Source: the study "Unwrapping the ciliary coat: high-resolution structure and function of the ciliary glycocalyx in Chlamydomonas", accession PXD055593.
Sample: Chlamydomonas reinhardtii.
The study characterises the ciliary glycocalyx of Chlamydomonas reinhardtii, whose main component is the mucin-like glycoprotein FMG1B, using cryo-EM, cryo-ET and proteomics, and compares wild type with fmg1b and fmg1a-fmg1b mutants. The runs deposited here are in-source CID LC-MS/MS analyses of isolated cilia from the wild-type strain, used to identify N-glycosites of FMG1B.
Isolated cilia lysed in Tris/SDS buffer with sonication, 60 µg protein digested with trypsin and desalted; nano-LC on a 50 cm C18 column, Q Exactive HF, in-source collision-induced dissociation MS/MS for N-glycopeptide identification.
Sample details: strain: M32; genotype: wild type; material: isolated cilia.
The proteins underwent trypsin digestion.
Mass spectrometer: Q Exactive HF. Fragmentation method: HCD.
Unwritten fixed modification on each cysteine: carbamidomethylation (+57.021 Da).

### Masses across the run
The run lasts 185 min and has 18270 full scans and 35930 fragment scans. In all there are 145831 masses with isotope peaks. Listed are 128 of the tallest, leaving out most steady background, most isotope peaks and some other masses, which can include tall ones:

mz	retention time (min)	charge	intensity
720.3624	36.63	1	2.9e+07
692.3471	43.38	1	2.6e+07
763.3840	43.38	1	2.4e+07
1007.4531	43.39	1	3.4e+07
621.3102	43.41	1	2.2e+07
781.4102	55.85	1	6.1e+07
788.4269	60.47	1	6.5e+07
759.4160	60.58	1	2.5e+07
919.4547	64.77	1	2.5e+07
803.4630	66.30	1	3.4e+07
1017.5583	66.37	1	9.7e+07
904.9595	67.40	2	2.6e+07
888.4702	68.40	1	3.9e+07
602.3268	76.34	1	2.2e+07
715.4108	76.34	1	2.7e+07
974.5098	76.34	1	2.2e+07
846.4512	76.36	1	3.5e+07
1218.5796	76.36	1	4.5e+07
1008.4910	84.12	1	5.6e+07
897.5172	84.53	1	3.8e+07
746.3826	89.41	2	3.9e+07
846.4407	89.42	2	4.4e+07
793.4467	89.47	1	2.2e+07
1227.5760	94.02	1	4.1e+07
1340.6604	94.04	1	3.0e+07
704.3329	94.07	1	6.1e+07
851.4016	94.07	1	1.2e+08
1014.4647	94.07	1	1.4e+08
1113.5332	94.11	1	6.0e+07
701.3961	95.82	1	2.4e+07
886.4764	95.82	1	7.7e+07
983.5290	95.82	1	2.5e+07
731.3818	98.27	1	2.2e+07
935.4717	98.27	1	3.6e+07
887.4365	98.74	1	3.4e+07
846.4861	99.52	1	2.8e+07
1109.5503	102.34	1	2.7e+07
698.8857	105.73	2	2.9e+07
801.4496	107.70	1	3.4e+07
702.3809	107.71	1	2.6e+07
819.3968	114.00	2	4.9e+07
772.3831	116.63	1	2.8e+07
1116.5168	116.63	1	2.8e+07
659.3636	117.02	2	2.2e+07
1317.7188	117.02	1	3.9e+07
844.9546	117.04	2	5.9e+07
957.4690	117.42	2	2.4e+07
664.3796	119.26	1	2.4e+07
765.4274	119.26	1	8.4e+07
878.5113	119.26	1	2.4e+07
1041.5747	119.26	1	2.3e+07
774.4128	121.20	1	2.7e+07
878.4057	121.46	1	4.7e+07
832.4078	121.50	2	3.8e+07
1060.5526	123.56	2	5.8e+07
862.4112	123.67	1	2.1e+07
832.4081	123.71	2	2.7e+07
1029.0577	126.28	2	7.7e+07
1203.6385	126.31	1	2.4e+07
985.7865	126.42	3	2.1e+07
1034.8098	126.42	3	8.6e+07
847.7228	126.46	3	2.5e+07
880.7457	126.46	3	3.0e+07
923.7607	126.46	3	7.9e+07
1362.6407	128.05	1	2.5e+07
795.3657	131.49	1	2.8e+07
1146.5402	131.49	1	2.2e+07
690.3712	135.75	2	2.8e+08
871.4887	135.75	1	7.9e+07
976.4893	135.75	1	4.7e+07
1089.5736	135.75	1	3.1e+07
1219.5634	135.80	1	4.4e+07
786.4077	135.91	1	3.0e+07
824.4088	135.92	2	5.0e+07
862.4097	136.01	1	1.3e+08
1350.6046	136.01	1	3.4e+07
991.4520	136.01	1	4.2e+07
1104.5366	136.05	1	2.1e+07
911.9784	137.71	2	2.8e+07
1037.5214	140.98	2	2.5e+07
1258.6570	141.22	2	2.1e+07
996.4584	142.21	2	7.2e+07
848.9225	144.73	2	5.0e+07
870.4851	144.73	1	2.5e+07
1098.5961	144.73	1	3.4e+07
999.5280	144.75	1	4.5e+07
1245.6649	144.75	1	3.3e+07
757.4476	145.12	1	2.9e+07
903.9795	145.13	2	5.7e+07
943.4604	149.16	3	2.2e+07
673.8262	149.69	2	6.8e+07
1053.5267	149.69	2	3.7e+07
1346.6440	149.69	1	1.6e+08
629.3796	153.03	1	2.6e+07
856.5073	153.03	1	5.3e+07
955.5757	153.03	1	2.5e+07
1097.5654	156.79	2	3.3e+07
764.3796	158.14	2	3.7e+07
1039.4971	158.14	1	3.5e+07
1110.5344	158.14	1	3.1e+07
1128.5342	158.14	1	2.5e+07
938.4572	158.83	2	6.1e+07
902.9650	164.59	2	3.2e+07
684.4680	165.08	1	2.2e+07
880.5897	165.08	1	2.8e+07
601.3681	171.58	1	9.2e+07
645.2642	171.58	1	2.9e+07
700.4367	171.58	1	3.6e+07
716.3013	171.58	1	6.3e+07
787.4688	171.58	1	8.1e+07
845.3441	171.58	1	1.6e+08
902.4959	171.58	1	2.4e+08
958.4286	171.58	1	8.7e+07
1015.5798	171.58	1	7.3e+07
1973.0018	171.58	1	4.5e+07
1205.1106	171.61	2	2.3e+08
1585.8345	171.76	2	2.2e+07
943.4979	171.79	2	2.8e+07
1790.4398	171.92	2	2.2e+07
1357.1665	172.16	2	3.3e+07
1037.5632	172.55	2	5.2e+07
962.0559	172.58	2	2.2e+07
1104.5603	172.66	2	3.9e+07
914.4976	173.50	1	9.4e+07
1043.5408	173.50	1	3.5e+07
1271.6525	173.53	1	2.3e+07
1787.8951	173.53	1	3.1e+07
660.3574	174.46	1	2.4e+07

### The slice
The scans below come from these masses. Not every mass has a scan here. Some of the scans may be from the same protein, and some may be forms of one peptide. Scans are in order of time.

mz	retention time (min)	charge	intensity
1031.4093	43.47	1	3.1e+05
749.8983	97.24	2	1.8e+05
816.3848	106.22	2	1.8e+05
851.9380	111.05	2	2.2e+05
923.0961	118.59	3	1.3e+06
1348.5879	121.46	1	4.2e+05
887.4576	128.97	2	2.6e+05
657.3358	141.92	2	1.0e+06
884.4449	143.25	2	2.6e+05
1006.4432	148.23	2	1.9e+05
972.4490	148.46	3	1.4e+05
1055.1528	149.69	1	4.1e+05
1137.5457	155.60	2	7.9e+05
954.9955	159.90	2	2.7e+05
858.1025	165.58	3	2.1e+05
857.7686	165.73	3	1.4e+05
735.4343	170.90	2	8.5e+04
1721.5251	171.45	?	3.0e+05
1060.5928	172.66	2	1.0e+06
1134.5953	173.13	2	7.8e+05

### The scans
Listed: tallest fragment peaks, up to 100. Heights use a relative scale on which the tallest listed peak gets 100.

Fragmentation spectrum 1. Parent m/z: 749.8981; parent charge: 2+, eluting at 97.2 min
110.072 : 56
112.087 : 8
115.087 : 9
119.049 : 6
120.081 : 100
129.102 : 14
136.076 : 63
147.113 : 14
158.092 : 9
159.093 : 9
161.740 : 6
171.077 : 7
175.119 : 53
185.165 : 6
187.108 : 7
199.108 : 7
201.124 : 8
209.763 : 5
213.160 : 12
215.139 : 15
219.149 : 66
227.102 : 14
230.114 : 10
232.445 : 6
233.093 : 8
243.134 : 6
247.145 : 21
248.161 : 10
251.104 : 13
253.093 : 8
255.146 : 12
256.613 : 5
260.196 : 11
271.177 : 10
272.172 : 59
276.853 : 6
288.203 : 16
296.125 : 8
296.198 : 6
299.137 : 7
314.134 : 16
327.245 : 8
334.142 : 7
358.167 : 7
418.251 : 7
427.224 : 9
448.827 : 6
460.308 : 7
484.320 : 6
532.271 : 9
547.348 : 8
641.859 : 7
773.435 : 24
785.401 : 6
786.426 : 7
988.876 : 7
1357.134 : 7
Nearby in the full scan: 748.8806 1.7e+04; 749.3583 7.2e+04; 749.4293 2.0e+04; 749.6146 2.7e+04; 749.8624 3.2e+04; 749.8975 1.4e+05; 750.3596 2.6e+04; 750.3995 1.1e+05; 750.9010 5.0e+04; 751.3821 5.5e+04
Best candidate: FVYSTQPESIVTK, 80%; or none of these, 20%
Protein: Uncharacterized protein (CHLRE_09g392282v5, A0A2K3DE97), if the peptide is right
Peak labels: imm. F = 120.081; y1-18 = 129.102; imm. Y = 136.076; y1 = 147.113; a2 = 219.149; b2 = 247.145; y2 = 248.161; int(PES-18) = 296.125; int(PES) = 314.134; y4 = 460.308; y5 = 547.348; y7 = 773.435

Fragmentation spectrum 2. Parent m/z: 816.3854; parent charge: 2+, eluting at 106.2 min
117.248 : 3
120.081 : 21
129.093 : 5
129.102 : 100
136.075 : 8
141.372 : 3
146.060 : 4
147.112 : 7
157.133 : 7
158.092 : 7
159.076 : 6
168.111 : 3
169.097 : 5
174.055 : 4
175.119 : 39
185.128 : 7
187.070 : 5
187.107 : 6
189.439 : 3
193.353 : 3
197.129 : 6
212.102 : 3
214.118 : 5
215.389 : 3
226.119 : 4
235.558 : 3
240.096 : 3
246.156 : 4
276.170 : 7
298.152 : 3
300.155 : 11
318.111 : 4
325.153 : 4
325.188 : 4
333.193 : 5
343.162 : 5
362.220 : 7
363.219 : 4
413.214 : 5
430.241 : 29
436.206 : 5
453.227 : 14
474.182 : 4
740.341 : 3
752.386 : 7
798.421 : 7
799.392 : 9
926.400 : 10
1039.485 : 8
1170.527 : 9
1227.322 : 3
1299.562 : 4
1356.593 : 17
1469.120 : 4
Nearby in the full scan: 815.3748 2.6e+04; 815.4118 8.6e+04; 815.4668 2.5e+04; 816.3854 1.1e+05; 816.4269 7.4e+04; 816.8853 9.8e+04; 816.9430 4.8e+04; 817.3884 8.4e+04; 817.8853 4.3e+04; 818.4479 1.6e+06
Best candidate: FKGEMITEQDMFR, 99%
Protein: Uncharacterized protein (CHLRE_09g392282v5, A0A2K3DE97)
Peak labels: imm. F = 120.081; y1-17 = 158.092; y1 = 175.119; b2 = 276.170; int(GEM) = 318.111; b3 = 333.193; y3-17 = 436.206; y3 = 453.227; int(TEQD) = 474.182; y7 = 926.400; y8 = 1039.485; y9 = 1170.527; y10 = 1299.562; y11 = 1356.593

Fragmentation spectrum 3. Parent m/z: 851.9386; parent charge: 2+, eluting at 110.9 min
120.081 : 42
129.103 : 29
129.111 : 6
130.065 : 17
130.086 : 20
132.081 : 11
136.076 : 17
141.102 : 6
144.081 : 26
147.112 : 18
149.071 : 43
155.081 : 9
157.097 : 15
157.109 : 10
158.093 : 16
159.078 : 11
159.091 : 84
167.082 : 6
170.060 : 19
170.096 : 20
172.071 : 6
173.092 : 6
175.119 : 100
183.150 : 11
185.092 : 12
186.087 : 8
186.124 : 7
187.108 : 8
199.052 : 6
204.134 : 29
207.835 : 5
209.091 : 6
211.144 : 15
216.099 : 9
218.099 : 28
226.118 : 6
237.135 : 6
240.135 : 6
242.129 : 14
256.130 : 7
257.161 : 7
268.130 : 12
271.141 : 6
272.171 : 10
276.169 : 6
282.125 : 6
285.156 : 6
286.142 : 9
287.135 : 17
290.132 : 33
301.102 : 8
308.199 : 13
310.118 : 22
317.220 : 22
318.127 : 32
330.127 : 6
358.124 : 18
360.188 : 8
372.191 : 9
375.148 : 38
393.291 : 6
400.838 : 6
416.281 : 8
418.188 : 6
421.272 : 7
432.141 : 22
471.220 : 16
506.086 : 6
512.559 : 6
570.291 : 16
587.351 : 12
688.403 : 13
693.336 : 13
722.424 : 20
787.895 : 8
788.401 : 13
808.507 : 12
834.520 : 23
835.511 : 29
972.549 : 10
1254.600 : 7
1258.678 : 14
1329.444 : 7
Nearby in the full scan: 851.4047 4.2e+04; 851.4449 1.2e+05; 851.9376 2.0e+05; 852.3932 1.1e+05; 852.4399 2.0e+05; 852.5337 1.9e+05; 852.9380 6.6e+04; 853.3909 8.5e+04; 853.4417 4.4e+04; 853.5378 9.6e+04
Best candidate: WMGAPSTGQVTGNVLGK, 99%
Protein: Uncharacterized protein (CHLRE_02g102050v5, A0A2K3E2D1)
Peak labels: y1-18 = 129.103; y1-17 = 130.086; y1 = 147.112; imm. W = 159.091; y2-18 = 186.124; y2-17 = 187.108; y2 = 204.134; int(GAP) = 226.118; int(APS) = 256.130; int(PST-18) = 268.130; int(GNV) = 271.141; int(GQV) = 285.156; int(PST) = 286.142; int(TGQ) = 287.135; a2 = 290.132; y3 = 317.220; b2 = 318.127; int(VTGN) = 372.191; b3 = 375.148; y4 = 416.281; int(PSTGQ) = 471.220; int(PSTGQV) = 570.291; y6 = 587.351; y7 = 688.403; y10 = 972.549

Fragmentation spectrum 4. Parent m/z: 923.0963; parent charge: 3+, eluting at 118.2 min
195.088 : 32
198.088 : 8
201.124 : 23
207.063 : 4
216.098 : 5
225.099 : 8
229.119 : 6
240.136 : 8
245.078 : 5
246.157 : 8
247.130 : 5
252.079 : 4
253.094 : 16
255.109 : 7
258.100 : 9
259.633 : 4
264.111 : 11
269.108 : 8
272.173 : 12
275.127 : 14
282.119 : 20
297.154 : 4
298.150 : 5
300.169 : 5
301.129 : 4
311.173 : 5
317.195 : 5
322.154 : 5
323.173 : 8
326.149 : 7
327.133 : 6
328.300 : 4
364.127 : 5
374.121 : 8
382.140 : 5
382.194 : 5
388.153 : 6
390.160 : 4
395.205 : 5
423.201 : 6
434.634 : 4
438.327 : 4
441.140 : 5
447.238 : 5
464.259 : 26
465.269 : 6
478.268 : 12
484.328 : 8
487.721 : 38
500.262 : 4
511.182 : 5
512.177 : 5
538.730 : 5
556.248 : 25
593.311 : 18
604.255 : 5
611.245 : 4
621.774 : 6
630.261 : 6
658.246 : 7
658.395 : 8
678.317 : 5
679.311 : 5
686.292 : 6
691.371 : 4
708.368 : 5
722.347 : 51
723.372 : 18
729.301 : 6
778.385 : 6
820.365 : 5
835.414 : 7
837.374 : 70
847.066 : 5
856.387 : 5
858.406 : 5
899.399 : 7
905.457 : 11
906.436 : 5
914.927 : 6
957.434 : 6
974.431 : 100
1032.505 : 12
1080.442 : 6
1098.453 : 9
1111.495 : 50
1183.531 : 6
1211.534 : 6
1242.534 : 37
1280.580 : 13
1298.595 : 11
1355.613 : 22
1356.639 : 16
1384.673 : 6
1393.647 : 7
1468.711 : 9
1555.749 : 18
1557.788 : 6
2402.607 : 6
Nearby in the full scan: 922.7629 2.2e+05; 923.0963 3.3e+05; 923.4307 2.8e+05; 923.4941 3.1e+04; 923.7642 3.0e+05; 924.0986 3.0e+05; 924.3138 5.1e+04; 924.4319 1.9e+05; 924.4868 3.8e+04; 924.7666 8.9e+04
Best candidate: AATASTPLSGGGGGNGRGGGGGHTNSAAGEQR, 15%; or DREISNMTVMLQHAEASM(ox)EEMAAR as its M+1 isotope, 15%; or none of these, 70%
Peak labels for the first candidate: b4-18 = 297.154; y15(2+) = 678.317; y27(2+) = 1183.531; y14-18 = 1280.580; y14 = 1298.595; y15 = 1355.613

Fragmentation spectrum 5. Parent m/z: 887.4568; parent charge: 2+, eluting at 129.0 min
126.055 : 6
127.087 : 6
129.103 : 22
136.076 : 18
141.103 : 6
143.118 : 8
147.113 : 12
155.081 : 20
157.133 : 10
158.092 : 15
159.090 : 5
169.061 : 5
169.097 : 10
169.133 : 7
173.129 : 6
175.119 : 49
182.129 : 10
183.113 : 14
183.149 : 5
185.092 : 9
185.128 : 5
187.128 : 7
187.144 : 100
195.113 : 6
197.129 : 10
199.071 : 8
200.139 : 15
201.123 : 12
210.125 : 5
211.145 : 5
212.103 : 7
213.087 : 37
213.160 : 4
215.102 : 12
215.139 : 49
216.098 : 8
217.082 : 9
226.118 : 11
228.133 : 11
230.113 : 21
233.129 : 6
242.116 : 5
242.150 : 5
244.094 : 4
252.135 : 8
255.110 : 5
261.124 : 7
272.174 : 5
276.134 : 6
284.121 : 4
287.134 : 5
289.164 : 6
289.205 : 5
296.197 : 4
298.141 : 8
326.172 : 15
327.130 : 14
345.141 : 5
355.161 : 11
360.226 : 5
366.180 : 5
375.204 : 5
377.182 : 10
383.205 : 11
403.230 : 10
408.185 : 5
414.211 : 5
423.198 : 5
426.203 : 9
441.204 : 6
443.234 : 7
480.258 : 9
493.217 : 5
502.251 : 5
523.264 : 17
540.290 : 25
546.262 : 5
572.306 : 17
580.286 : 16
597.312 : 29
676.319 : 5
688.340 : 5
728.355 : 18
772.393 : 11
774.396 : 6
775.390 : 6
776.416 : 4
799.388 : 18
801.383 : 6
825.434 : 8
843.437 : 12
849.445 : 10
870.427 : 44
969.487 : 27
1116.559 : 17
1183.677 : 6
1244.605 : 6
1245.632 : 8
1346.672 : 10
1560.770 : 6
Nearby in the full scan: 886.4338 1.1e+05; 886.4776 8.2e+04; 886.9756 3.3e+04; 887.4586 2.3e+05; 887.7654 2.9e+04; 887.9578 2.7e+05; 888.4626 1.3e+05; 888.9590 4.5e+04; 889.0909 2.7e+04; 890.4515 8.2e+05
Best candidate: TIVDTQFVAAMGPPGGGR, 99%
Protein: Uncharacterized protein (CHLRE_09g392282v5, A0A2K3DE97)
Peak labels: int(GP-28) = 127.087; int(GP) = 155.081; y1-17 = 158.092; y1 = 175.119; a2 = 187.144; int(PP) = 195.113; b2-18 = 197.129; int(DT-18) = 199.071; int(PGG) = 212.103; int(IV) = 213.160; int(VD) = 215.102; b2 = 215.139; int(DT) = 217.082; int(TQ) = 230.113; int(VAA) = 242.150; int(GPP) = 252.135; int(QF) = 276.134; y3 = 289.164; b3-18 = 296.197; int(DTQ-18) = 327.130; int(DTQ) = 345.141; int(PPGGG) = 366.180; int(QFV) = 375.204; int(TQF) = 377.182; y5-17 = 426.203; y5 = 443.234; y6-17 = 523.264; y6 = 540.290; y7-17 = 580.286; y7 = 597.312; y8 = 728.355; y9 = 799.388; y10 = 870.427; y11 = 969.487; y12 = 1116.559; y13 = 1244.605

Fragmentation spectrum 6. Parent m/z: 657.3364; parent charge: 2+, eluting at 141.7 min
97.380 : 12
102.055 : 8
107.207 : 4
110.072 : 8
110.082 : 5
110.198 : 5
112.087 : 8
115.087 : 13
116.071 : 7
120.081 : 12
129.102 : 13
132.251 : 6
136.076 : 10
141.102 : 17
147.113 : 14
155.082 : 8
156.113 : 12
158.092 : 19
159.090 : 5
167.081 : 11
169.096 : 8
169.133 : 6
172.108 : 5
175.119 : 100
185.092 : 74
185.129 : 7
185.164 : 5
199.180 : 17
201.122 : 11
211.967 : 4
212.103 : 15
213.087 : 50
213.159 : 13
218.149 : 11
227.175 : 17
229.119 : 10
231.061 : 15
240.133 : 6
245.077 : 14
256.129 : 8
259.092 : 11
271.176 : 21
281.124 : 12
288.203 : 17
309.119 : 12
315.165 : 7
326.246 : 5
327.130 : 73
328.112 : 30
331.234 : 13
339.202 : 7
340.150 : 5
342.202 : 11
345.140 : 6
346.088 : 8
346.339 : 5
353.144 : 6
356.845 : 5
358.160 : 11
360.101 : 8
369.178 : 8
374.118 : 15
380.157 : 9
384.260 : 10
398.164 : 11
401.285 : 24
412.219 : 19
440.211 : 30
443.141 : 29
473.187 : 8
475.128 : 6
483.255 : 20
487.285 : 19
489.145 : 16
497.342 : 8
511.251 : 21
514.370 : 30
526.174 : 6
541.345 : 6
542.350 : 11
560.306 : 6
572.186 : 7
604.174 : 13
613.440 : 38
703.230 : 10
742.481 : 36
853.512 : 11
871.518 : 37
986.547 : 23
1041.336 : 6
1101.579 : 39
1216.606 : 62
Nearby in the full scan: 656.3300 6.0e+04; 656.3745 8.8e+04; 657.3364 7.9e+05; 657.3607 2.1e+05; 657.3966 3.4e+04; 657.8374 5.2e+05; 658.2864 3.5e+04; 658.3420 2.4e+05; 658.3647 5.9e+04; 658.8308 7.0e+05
Best candidate: PDDDEEVLLLR, 99%
Protein: Uncharacterized protein (CHLRE_09g392282v5, A0A2K3DE97)
Peak labels: imm. E = 102.055; imm. R-17 = 112.087; y1-17 = 158.092; y1 = 175.119; a2 = 185.092; int(VL-28) = 185.164; int(LL-28) = 199.180; int(EV-28) = 201.122; b2 = 213.087; int(VL) = 213.159; int(LL) = 227.175; int(EV) = 229.119; int(DD) = 231.061; int(DE) = 245.077; int(EE) = 259.092; y2-17 = 271.176; y2 = 288.203; int(VLL) = 326.246; b3 = 328.112; int(EEV-18) = 340.150; int(EVL) = 342.202; int(DDD) = 346.088; int(EEV) = 358.160; int(DDE) = 360.101; int(DEE) = 374.118; y3-17 = 384.260; y3 = 401.285; b4 = 443.141; int(DEEV) = 473.187; int(DDDE) = 475.128; int(DDEE) = 489.145; y4-17 = 497.342; y4 = 514.370; b5 = 572.186; y5 = 613.440; y6 = 742.481; y7-18 = 853.512; y7 = 871.518; y8 = 986.547; y9 = 1101.579; y10 = 1216.606

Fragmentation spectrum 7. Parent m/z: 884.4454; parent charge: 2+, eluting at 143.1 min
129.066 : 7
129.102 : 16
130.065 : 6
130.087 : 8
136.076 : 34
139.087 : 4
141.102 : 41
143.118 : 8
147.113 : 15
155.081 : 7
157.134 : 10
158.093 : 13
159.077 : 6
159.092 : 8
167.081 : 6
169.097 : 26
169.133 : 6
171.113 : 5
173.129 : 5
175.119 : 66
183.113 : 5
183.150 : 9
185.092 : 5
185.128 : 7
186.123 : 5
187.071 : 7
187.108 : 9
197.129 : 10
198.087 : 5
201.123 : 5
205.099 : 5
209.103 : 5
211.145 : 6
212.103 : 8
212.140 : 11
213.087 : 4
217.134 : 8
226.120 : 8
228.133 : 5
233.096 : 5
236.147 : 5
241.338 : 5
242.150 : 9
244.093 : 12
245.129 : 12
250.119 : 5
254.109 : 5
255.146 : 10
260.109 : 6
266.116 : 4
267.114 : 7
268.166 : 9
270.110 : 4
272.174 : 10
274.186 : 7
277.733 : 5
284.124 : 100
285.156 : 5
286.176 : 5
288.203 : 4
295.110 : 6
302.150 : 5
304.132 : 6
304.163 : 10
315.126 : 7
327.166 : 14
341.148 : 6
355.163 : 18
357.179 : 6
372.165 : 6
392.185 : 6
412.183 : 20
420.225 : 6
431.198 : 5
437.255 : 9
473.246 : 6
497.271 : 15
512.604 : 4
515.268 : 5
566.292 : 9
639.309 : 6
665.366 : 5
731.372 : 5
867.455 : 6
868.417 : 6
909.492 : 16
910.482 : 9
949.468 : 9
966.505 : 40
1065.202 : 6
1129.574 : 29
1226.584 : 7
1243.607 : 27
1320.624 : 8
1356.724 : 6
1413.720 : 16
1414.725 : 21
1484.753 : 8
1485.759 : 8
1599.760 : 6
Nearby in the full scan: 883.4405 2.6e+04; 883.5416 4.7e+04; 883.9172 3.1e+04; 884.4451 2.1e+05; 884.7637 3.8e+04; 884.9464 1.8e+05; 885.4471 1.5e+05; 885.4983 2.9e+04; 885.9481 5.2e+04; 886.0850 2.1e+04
Best candidate: PADAGLNYGPFVEYVR, 99%
Protein: Uncharacterized protein (CHLRE_02g102050v5, A0A2K3E2D1)
Peak labels: int(AG) = 129.066; imm. Y = 136.076; a2 = 141.102; int(GL-28) = 143.118; int(GP) = 155.081; y1-17 = 158.093; int(AD-28) = 159.077; b2 = 169.097; int(GL) = 171.113; y1 = 175.119; int(AD) = 187.071; int(PF-28) = 217.134; int(LN) = 228.133; int(AGL) = 242.150; int(DAG) = 244.093; int(PF) = 245.129; b3-18 = 266.116; y2 = 274.186; b3 = 284.124; int(GLN) = 285.156; int(GPF) = 302.150; a4 = 327.166; b4 = 355.163; int(DAGL) = 357.179; int(VEY) = 392.185; b5 = 412.183; y3-17 = 420.225; y3 = 437.255; y4 = 566.292; b7 = 639.309; y5 = 665.366; y7 = 909.492; y8-17 = 949.468; y8 = 966.505; y9 = 1129.574; y10-17 = 1226.584; y10 = 1243.607; y12 = 1413.720; y12 M+1 = 1414.725; y13 = 1484.753; y13 M+1 = 1485.759; y14 = 1599.760

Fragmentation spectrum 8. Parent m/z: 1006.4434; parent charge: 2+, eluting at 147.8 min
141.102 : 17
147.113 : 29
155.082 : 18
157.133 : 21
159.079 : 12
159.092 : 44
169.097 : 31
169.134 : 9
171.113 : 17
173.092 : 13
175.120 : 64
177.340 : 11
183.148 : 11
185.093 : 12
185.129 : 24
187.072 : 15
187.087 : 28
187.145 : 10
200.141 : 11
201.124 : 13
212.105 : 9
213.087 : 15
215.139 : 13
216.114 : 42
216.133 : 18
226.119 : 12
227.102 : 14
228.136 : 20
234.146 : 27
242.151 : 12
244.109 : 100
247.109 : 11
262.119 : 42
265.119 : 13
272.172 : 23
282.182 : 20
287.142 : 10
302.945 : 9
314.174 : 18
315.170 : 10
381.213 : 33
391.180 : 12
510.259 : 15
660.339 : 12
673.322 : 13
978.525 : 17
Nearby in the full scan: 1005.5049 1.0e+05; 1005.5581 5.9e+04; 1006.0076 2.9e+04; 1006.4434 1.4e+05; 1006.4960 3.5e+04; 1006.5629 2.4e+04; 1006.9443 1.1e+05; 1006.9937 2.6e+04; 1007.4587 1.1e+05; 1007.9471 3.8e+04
Best candidate: GWFNLGEASM(ox)ETYEFSK, 90%
Protein: Uncharacterized protein (CHLRE_09g392282v5, A0A2K3DE97)
Peak labels: y1 = 147.113; imm. W = 159.092; a2 = 216.114; y2-18 = 216.133; y2 = 234.146; b2 = 244.109; y3 = 381.213; b3 = 391.180; y4 = 510.259; y5 = 673.322

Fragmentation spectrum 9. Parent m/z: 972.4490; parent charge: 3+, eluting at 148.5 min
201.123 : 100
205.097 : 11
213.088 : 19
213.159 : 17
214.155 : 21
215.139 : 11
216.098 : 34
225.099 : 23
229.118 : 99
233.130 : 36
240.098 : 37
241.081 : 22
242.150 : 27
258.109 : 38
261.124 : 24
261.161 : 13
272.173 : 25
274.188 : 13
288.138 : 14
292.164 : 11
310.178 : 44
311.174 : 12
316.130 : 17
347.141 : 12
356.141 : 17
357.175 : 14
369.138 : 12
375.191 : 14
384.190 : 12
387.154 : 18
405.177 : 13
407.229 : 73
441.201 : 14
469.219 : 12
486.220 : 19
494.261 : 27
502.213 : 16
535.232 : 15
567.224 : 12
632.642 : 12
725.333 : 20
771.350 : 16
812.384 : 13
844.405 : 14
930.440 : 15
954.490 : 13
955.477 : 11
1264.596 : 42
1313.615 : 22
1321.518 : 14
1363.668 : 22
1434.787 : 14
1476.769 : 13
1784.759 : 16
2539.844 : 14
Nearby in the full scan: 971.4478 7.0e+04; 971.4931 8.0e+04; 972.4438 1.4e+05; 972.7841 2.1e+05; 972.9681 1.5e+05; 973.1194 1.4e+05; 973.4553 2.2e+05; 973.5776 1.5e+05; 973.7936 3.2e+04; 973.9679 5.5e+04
Best candidate: VEEQISQMLDDHIAM(ox)TQSMAFSPYK, 75%; or VEEQISQM(ox)LDDHIAMTQSMAFSPYK, 15%
Protein: Uncharacterized protein (CHLRE_09g392282v5, A0A2K3DE97)
Peak labels for the first candidate: a2 = 201.123; b2 = 229.118; y2-18 = 292.164; y2 = 310.178; int(SQM) = 347.141; int(EEQ-18) = 369.138; int(EEQ) = 387.154; y3 = 407.229; b4 = 486.220; y4 = 494.261; y8 = 930.440; y12-64 = 1313.615

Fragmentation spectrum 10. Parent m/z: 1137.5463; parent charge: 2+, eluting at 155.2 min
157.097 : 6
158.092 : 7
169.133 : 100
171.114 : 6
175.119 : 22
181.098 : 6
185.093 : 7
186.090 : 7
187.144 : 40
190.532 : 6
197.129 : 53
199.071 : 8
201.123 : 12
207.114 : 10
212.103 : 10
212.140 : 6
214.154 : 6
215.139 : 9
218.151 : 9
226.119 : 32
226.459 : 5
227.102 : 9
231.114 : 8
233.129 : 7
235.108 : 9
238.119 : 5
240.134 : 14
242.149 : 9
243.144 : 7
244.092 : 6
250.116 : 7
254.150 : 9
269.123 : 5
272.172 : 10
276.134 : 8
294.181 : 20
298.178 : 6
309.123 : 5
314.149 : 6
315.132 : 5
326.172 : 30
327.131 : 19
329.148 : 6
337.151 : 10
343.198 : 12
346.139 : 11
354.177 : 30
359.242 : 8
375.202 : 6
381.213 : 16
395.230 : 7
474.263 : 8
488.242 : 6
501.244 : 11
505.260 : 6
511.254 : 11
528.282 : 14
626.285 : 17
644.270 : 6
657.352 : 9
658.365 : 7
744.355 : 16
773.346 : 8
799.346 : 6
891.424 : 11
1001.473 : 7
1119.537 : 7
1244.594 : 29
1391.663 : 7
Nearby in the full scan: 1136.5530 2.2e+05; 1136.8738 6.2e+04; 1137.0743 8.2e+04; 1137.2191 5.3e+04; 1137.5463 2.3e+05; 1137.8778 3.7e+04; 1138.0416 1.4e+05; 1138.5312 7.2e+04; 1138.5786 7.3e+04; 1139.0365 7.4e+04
Best candidate: GTVPVEGGADFPQQFSEFSFK, 90%
Protein: Uncharacterized protein (CHLRE_09g392282v5, A0A2K3DE97)
Peak labels: b3-18 = 240.134; y2 = 294.181; y3 = 381.213; y4-17 = 511.254; y4 = 528.282; y6 = 744.355; y7 = 891.424; y8-18 = 1001.473; y10 = 1244.594; y11 = 1391.663

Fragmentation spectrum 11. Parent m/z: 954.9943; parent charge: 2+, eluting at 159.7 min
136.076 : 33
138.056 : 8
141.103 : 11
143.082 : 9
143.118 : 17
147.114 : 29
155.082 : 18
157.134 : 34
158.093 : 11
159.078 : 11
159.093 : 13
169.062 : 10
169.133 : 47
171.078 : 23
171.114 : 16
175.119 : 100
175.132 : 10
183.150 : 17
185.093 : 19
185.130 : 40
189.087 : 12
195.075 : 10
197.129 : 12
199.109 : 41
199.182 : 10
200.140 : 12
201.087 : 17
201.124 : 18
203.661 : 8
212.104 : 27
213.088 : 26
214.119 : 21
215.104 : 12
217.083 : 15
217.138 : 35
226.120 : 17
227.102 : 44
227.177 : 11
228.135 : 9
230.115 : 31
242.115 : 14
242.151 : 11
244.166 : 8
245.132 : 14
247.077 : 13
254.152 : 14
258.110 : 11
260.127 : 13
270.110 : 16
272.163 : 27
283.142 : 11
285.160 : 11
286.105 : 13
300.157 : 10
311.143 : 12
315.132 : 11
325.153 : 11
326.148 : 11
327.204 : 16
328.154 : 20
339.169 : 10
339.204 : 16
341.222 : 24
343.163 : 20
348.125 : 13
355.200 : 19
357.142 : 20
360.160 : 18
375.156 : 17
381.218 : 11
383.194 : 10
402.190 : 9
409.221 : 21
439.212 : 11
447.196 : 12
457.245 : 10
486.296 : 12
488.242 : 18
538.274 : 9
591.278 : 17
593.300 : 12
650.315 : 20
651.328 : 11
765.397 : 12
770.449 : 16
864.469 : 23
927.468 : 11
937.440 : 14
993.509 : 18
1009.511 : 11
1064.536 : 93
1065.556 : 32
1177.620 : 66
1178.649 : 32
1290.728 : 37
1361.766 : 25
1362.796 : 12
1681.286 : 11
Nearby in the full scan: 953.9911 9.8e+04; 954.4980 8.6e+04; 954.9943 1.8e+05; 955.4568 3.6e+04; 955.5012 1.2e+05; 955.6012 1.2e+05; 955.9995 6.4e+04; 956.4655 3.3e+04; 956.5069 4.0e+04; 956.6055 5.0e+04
Best candidate: LMDTSALIAEVNIEYAR, 99%
Protein: Uncharacterized protein (CHLRE_09g392282v5, A0A2K3DE97)
Peak labels: imm. Y = 136.076; y1-17 = 158.093; y1 = 175.119; a2 = 217.138; int(TSA-18) = 242.115; b2 = 245.132; int(SAL-18) = 254.152; int(TSA) = 260.127; int(SAL) = 272.163; int(AEV) = 300.157; int(EVN-18) = 325.153; int(VNI) = 327.204; int(EVN) = 343.163; int(MDT) = 348.125; b3 = 360.160; int(DTSA) = 375.156; y3 = 409.221; y8-18(2+) = 488.242; y6 = 765.397; y7 = 864.469; y8 = 993.509; y9 = 1064.536; y10 = 1177.620; y11 = 1290.728; y12 = 1361.766

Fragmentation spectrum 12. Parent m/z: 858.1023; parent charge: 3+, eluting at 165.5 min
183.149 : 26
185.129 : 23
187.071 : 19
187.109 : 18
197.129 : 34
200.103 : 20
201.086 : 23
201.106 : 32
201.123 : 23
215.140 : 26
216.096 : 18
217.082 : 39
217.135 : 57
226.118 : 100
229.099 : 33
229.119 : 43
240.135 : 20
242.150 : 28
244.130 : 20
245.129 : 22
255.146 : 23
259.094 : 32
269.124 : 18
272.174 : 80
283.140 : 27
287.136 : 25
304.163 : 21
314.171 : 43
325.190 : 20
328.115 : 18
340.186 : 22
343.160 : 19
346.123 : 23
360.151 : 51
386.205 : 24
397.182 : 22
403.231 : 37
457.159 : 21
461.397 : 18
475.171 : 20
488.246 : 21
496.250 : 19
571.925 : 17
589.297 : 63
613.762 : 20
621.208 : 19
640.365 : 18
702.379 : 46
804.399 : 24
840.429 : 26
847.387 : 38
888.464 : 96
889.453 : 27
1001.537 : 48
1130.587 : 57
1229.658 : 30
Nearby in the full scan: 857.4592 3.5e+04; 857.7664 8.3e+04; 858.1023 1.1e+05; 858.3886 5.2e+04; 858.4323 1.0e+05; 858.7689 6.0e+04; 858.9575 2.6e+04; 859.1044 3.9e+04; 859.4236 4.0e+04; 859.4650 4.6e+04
Best candidate: VPFDKPMMPQGNVEIWLGEVER as its M+1 isotope, 85%; or none of these, 15%
Protein: Uncharacterized protein (CHLRE_09g392282v5, A0A2K3DE97)
Peak labels: b2 = 197.129; int(PQG) = 283.140; y2-17 = 287.136; y2 = 304.163; int(NVE) = 343.160; y3-17 = 386.205; int(PQGN) = 397.182; y3 = 403.231; int(PQGNV) = 496.250; y5 = 589.297; y6 = 702.379; y7 = 888.464; y8 = 1001.537; y9 = 1130.587; y10 = 1229.658

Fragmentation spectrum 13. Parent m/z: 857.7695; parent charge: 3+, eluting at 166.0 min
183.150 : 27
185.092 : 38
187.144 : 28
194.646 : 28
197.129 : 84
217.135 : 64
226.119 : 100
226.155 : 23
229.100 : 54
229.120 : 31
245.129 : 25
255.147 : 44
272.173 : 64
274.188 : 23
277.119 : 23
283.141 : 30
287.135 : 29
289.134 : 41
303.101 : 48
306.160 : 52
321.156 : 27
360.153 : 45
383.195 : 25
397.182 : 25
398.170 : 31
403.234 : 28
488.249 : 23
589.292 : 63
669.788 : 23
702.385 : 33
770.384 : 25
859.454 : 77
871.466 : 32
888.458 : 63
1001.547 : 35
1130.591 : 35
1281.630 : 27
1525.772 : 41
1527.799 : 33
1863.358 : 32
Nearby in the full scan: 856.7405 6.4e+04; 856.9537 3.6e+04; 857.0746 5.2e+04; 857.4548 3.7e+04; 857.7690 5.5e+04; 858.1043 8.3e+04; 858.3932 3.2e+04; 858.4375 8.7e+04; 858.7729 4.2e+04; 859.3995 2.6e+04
Best candidate: VPFDKPMMPQGNVEIWLGEVER, 90%
Protein: Uncharacterized protein (CHLRE_09g392282v5, A0A2K3DE97)
Peak labels: b2 = 197.129; int(PQG) = 283.141; y2-17 = 287.135; int(PQGN) = 397.182; y3 = 403.234; y5 = 589.292; y6 = 702.385; y7 = 888.458; y8 = 1001.547; y9 = 1130.591

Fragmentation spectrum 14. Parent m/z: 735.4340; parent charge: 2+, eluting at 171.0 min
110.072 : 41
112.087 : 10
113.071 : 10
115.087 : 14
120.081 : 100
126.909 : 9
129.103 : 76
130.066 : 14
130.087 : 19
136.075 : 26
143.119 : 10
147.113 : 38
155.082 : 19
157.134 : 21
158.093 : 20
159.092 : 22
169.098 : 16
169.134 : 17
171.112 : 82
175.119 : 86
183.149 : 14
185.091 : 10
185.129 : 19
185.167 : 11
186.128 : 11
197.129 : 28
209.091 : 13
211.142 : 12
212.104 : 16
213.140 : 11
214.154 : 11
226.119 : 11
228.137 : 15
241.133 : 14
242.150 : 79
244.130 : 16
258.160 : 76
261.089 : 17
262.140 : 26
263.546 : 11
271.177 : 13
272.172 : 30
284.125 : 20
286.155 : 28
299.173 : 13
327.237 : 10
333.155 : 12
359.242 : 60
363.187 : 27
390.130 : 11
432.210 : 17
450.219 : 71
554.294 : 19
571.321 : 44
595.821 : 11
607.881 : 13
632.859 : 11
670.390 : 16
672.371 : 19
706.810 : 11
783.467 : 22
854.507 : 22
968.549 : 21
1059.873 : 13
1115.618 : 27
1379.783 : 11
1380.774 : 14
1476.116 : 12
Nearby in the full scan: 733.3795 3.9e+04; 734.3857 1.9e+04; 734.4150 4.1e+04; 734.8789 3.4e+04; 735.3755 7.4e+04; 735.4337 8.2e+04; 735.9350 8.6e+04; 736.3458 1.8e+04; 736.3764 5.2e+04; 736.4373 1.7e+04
Best candidate: LGAIFNALVPDALR, 99%
Protein: Uncharacterized protein (CHLRE_09g392282v5, A0A2K3DE97)
Peak labels: imm. R-17 = 112.087; imm. F = 120.081; a2 = 143.119; y1-17 = 158.093; b2 = 171.112; y1 = 175.119; a3 = 214.154; b3 = 242.150; y2-17 = 271.177; int(PDA) = 284.125; int(NAL) = 299.173; int(FNA) = 333.155; y3 = 359.242; y5-17 = 554.294; y5 = 571.321; y6 = 670.390; y7 = 783.467; y8 = 854.507; y9 = 968.549; y10 = 1115.618

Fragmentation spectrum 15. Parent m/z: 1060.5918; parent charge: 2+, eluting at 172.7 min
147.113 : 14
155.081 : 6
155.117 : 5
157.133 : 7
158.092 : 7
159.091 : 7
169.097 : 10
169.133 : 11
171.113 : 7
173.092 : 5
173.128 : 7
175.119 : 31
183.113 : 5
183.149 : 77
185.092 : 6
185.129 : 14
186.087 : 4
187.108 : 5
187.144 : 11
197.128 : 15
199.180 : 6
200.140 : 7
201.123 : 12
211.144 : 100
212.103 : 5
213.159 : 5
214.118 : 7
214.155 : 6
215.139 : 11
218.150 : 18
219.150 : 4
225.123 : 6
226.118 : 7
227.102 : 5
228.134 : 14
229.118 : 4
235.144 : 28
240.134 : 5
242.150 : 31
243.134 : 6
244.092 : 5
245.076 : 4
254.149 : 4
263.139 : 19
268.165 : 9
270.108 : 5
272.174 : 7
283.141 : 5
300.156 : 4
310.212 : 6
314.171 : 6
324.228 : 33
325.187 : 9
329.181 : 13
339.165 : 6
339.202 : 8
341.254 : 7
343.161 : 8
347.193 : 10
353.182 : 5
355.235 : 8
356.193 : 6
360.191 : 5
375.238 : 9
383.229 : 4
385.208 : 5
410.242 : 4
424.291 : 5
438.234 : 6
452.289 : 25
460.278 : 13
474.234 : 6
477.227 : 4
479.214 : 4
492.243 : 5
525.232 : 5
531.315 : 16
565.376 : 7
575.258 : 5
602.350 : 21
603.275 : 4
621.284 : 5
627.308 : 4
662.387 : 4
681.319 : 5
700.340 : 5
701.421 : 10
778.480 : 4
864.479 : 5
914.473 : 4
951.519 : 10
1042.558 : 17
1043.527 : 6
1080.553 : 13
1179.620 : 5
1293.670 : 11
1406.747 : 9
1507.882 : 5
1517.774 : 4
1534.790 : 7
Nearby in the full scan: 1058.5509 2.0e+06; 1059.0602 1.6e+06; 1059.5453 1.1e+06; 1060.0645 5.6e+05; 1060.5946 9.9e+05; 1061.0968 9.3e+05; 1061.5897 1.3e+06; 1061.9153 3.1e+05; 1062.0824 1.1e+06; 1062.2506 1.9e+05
Best candidate: YVPLLQLNVESYVAALEAK, 99%
Protein: Uncharacterized protein (CHLRE_09g392282v5, A0A2K3DE97)
Peak labels: y1 = 147.113; y2-18 = 200.140; y2-17 = 201.123; y2 = 218.150; a2 = 235.144; int(VAA) = 242.150; b2 = 263.139; int(VPL) = 310.212; int(ALE) = 314.171; int(PLL) = 324.228; y3-18 = 329.181; int(NVE) = 343.161; y3 = 347.193; int(LLQ) = 355.235; int(QLN) = 356.193; b3 = 360.191; int(AALE) = 385.208; int(PLLQ) = 452.289; y4 = 460.278; int(VESY) = 479.214; y5 = 531.315; y6 = 602.350; y7 = 701.421; y8 = 864.479; y9 = 951.519; y10 = 1080.553; y11 = 1179.620; y12 = 1293.670; y13 = 1406.747; y14-17 = 1517.774; y14 = 1534.790

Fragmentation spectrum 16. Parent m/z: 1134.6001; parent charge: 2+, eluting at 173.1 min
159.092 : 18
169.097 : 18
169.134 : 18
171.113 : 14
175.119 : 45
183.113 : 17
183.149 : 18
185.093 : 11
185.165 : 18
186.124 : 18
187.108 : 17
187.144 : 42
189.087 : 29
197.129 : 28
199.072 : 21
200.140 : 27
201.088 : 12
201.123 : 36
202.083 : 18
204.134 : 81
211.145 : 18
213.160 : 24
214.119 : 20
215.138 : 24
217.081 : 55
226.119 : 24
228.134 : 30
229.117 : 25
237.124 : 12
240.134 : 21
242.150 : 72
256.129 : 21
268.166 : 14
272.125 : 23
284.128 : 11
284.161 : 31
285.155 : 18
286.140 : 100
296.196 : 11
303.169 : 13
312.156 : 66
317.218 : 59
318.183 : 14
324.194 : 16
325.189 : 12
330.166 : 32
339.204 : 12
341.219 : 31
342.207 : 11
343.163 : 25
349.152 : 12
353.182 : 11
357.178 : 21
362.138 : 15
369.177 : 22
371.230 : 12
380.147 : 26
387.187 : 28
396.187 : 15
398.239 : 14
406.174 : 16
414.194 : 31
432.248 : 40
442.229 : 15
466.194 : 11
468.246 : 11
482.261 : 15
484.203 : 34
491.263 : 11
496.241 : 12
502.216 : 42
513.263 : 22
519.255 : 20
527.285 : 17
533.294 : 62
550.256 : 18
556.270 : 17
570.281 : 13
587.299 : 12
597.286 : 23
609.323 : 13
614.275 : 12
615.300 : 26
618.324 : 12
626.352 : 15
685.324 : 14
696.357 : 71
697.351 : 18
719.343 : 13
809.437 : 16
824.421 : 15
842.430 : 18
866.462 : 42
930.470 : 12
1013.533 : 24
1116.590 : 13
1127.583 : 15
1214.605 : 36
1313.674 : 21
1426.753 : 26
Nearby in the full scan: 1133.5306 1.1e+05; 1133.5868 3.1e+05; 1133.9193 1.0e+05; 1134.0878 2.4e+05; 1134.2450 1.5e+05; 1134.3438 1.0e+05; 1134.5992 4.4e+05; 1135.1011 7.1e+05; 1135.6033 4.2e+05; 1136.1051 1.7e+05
Best candidate: DTIGDLQVLVSNFGLYTDLGK, 99%
Protein: Uncharacterized protein (CHLRE_09g392282v5, A0A2K3DE97)
Peak labels: y2-18 = 186.124; y2-17 = 187.108; a2 = 189.087; b2-18 = 199.072; y2 = 204.134; b2 = 217.081; int(IGD) = 286.140; b3-18 = 312.156; y3 = 317.218; int(FGL) = 318.183; b3 = 330.166; int(LQV) = 341.219; int(SNF) = 349.152; int(DLQ) = 357.178; int(YTD-18) = 362.138; b4-18 = 369.177; int(YTD) = 380.147; b4 = 387.187; int(SNFG) = 406.174; y4 = 432.248; b5-18 = 484.203; b5 = 502.216; y5 = 533.294; b6-18 = 597.286; b6 = 615.300; y6 = 696.357; y7 = 809.437; b8-18 = 824.421; b8 = 842.430; y8 = 866.462; y9 = 1013.533; y10 = 1127.583; y11 = 1214.605; y12 = 1313.674; y13 = 1426.753

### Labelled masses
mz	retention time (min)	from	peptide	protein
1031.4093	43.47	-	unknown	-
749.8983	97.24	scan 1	FVYSTQPESIVTK (uncertain)	Uncharacterized protein (A0A2K3DE97), if the peptide is right
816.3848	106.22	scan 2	FKGEMITEQDMFR	Uncharacterized protein (A0A2K3DE97)
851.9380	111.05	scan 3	WMGAPSTGQVTGNVLGK	Uncharacterized protein (A0A2K3E2D1)
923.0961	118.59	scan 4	AATASTPLSGGGGGNGRGGGGGHTNSAAGEQR (only a guess)	-
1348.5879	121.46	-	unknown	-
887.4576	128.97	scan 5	TIVDTQFVAAMGPPGGGR	Uncharacterized protein (A0A2K3DE97)
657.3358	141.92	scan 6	PDDDEEVLLLR	Uncharacterized protein (A0A2K3DE97)
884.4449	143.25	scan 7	PADAGLNYGPFVEYVR	Uncharacterized protein (A0A2K3E2D1)
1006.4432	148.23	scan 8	GWFNLGEASM(ox)ETYEFSK	Uncharacterized protein (A0A2K3DE97)
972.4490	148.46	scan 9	VEEQISQMLDDHIAM(ox)TQSMAFSPYK (site uncertain)	Uncharacterized protein (A0A2K3DE97)
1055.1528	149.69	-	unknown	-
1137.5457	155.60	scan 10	GTVPVEGGADFPQQFSEFSFK	Uncharacterized protein (A0A2K3DE97)
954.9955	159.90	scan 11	LMDTSALIAEVNIEYAR	Uncharacterized protein (A0A2K3DE97)
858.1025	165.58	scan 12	VPFDKPMMPQGNVEIWLGEVER as its M+1 isotope	Uncharacterized protein (A0A2K3DE97)
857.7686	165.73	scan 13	VPFDKPMMPQGNVEIWLGEVER	Uncharacterized protein (A0A2K3DE97)
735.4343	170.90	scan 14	LGAIFNALVPDALR	Uncharacterized protein (A0A2K3DE97)
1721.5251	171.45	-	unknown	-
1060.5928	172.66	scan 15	YVPLLQLNVESYVAALEAK	Uncharacterized protein (A0A2K3DE97)
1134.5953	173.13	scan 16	DTIGDLQVLVSNFGLYTDLGK	Uncharacterized protein (A0A2K3DE97)

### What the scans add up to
- Scans 2, 5, 6, 8, 9, 10, 11, 12, 13, 14, 15 and 16: 11 peptides of Uncharacterized protein (CHLRE_09g392282v5, A0A2K3DE97). These scans cover residues 281-297, 373-393, 471-487, 654-672, 840-873, 1094-1118, 1287-1308, 1677-1687, 1939-1952 and 2229-2246 of its 4165 residues. Scan 1 may belong here too.
- Scans 3 and 7: 2 peptides of Uncharacterized protein (CHLRE_02g102050v5, A0A2K3E2D1). These scans cover residues 769-785 and 844-859 of its 883 residues.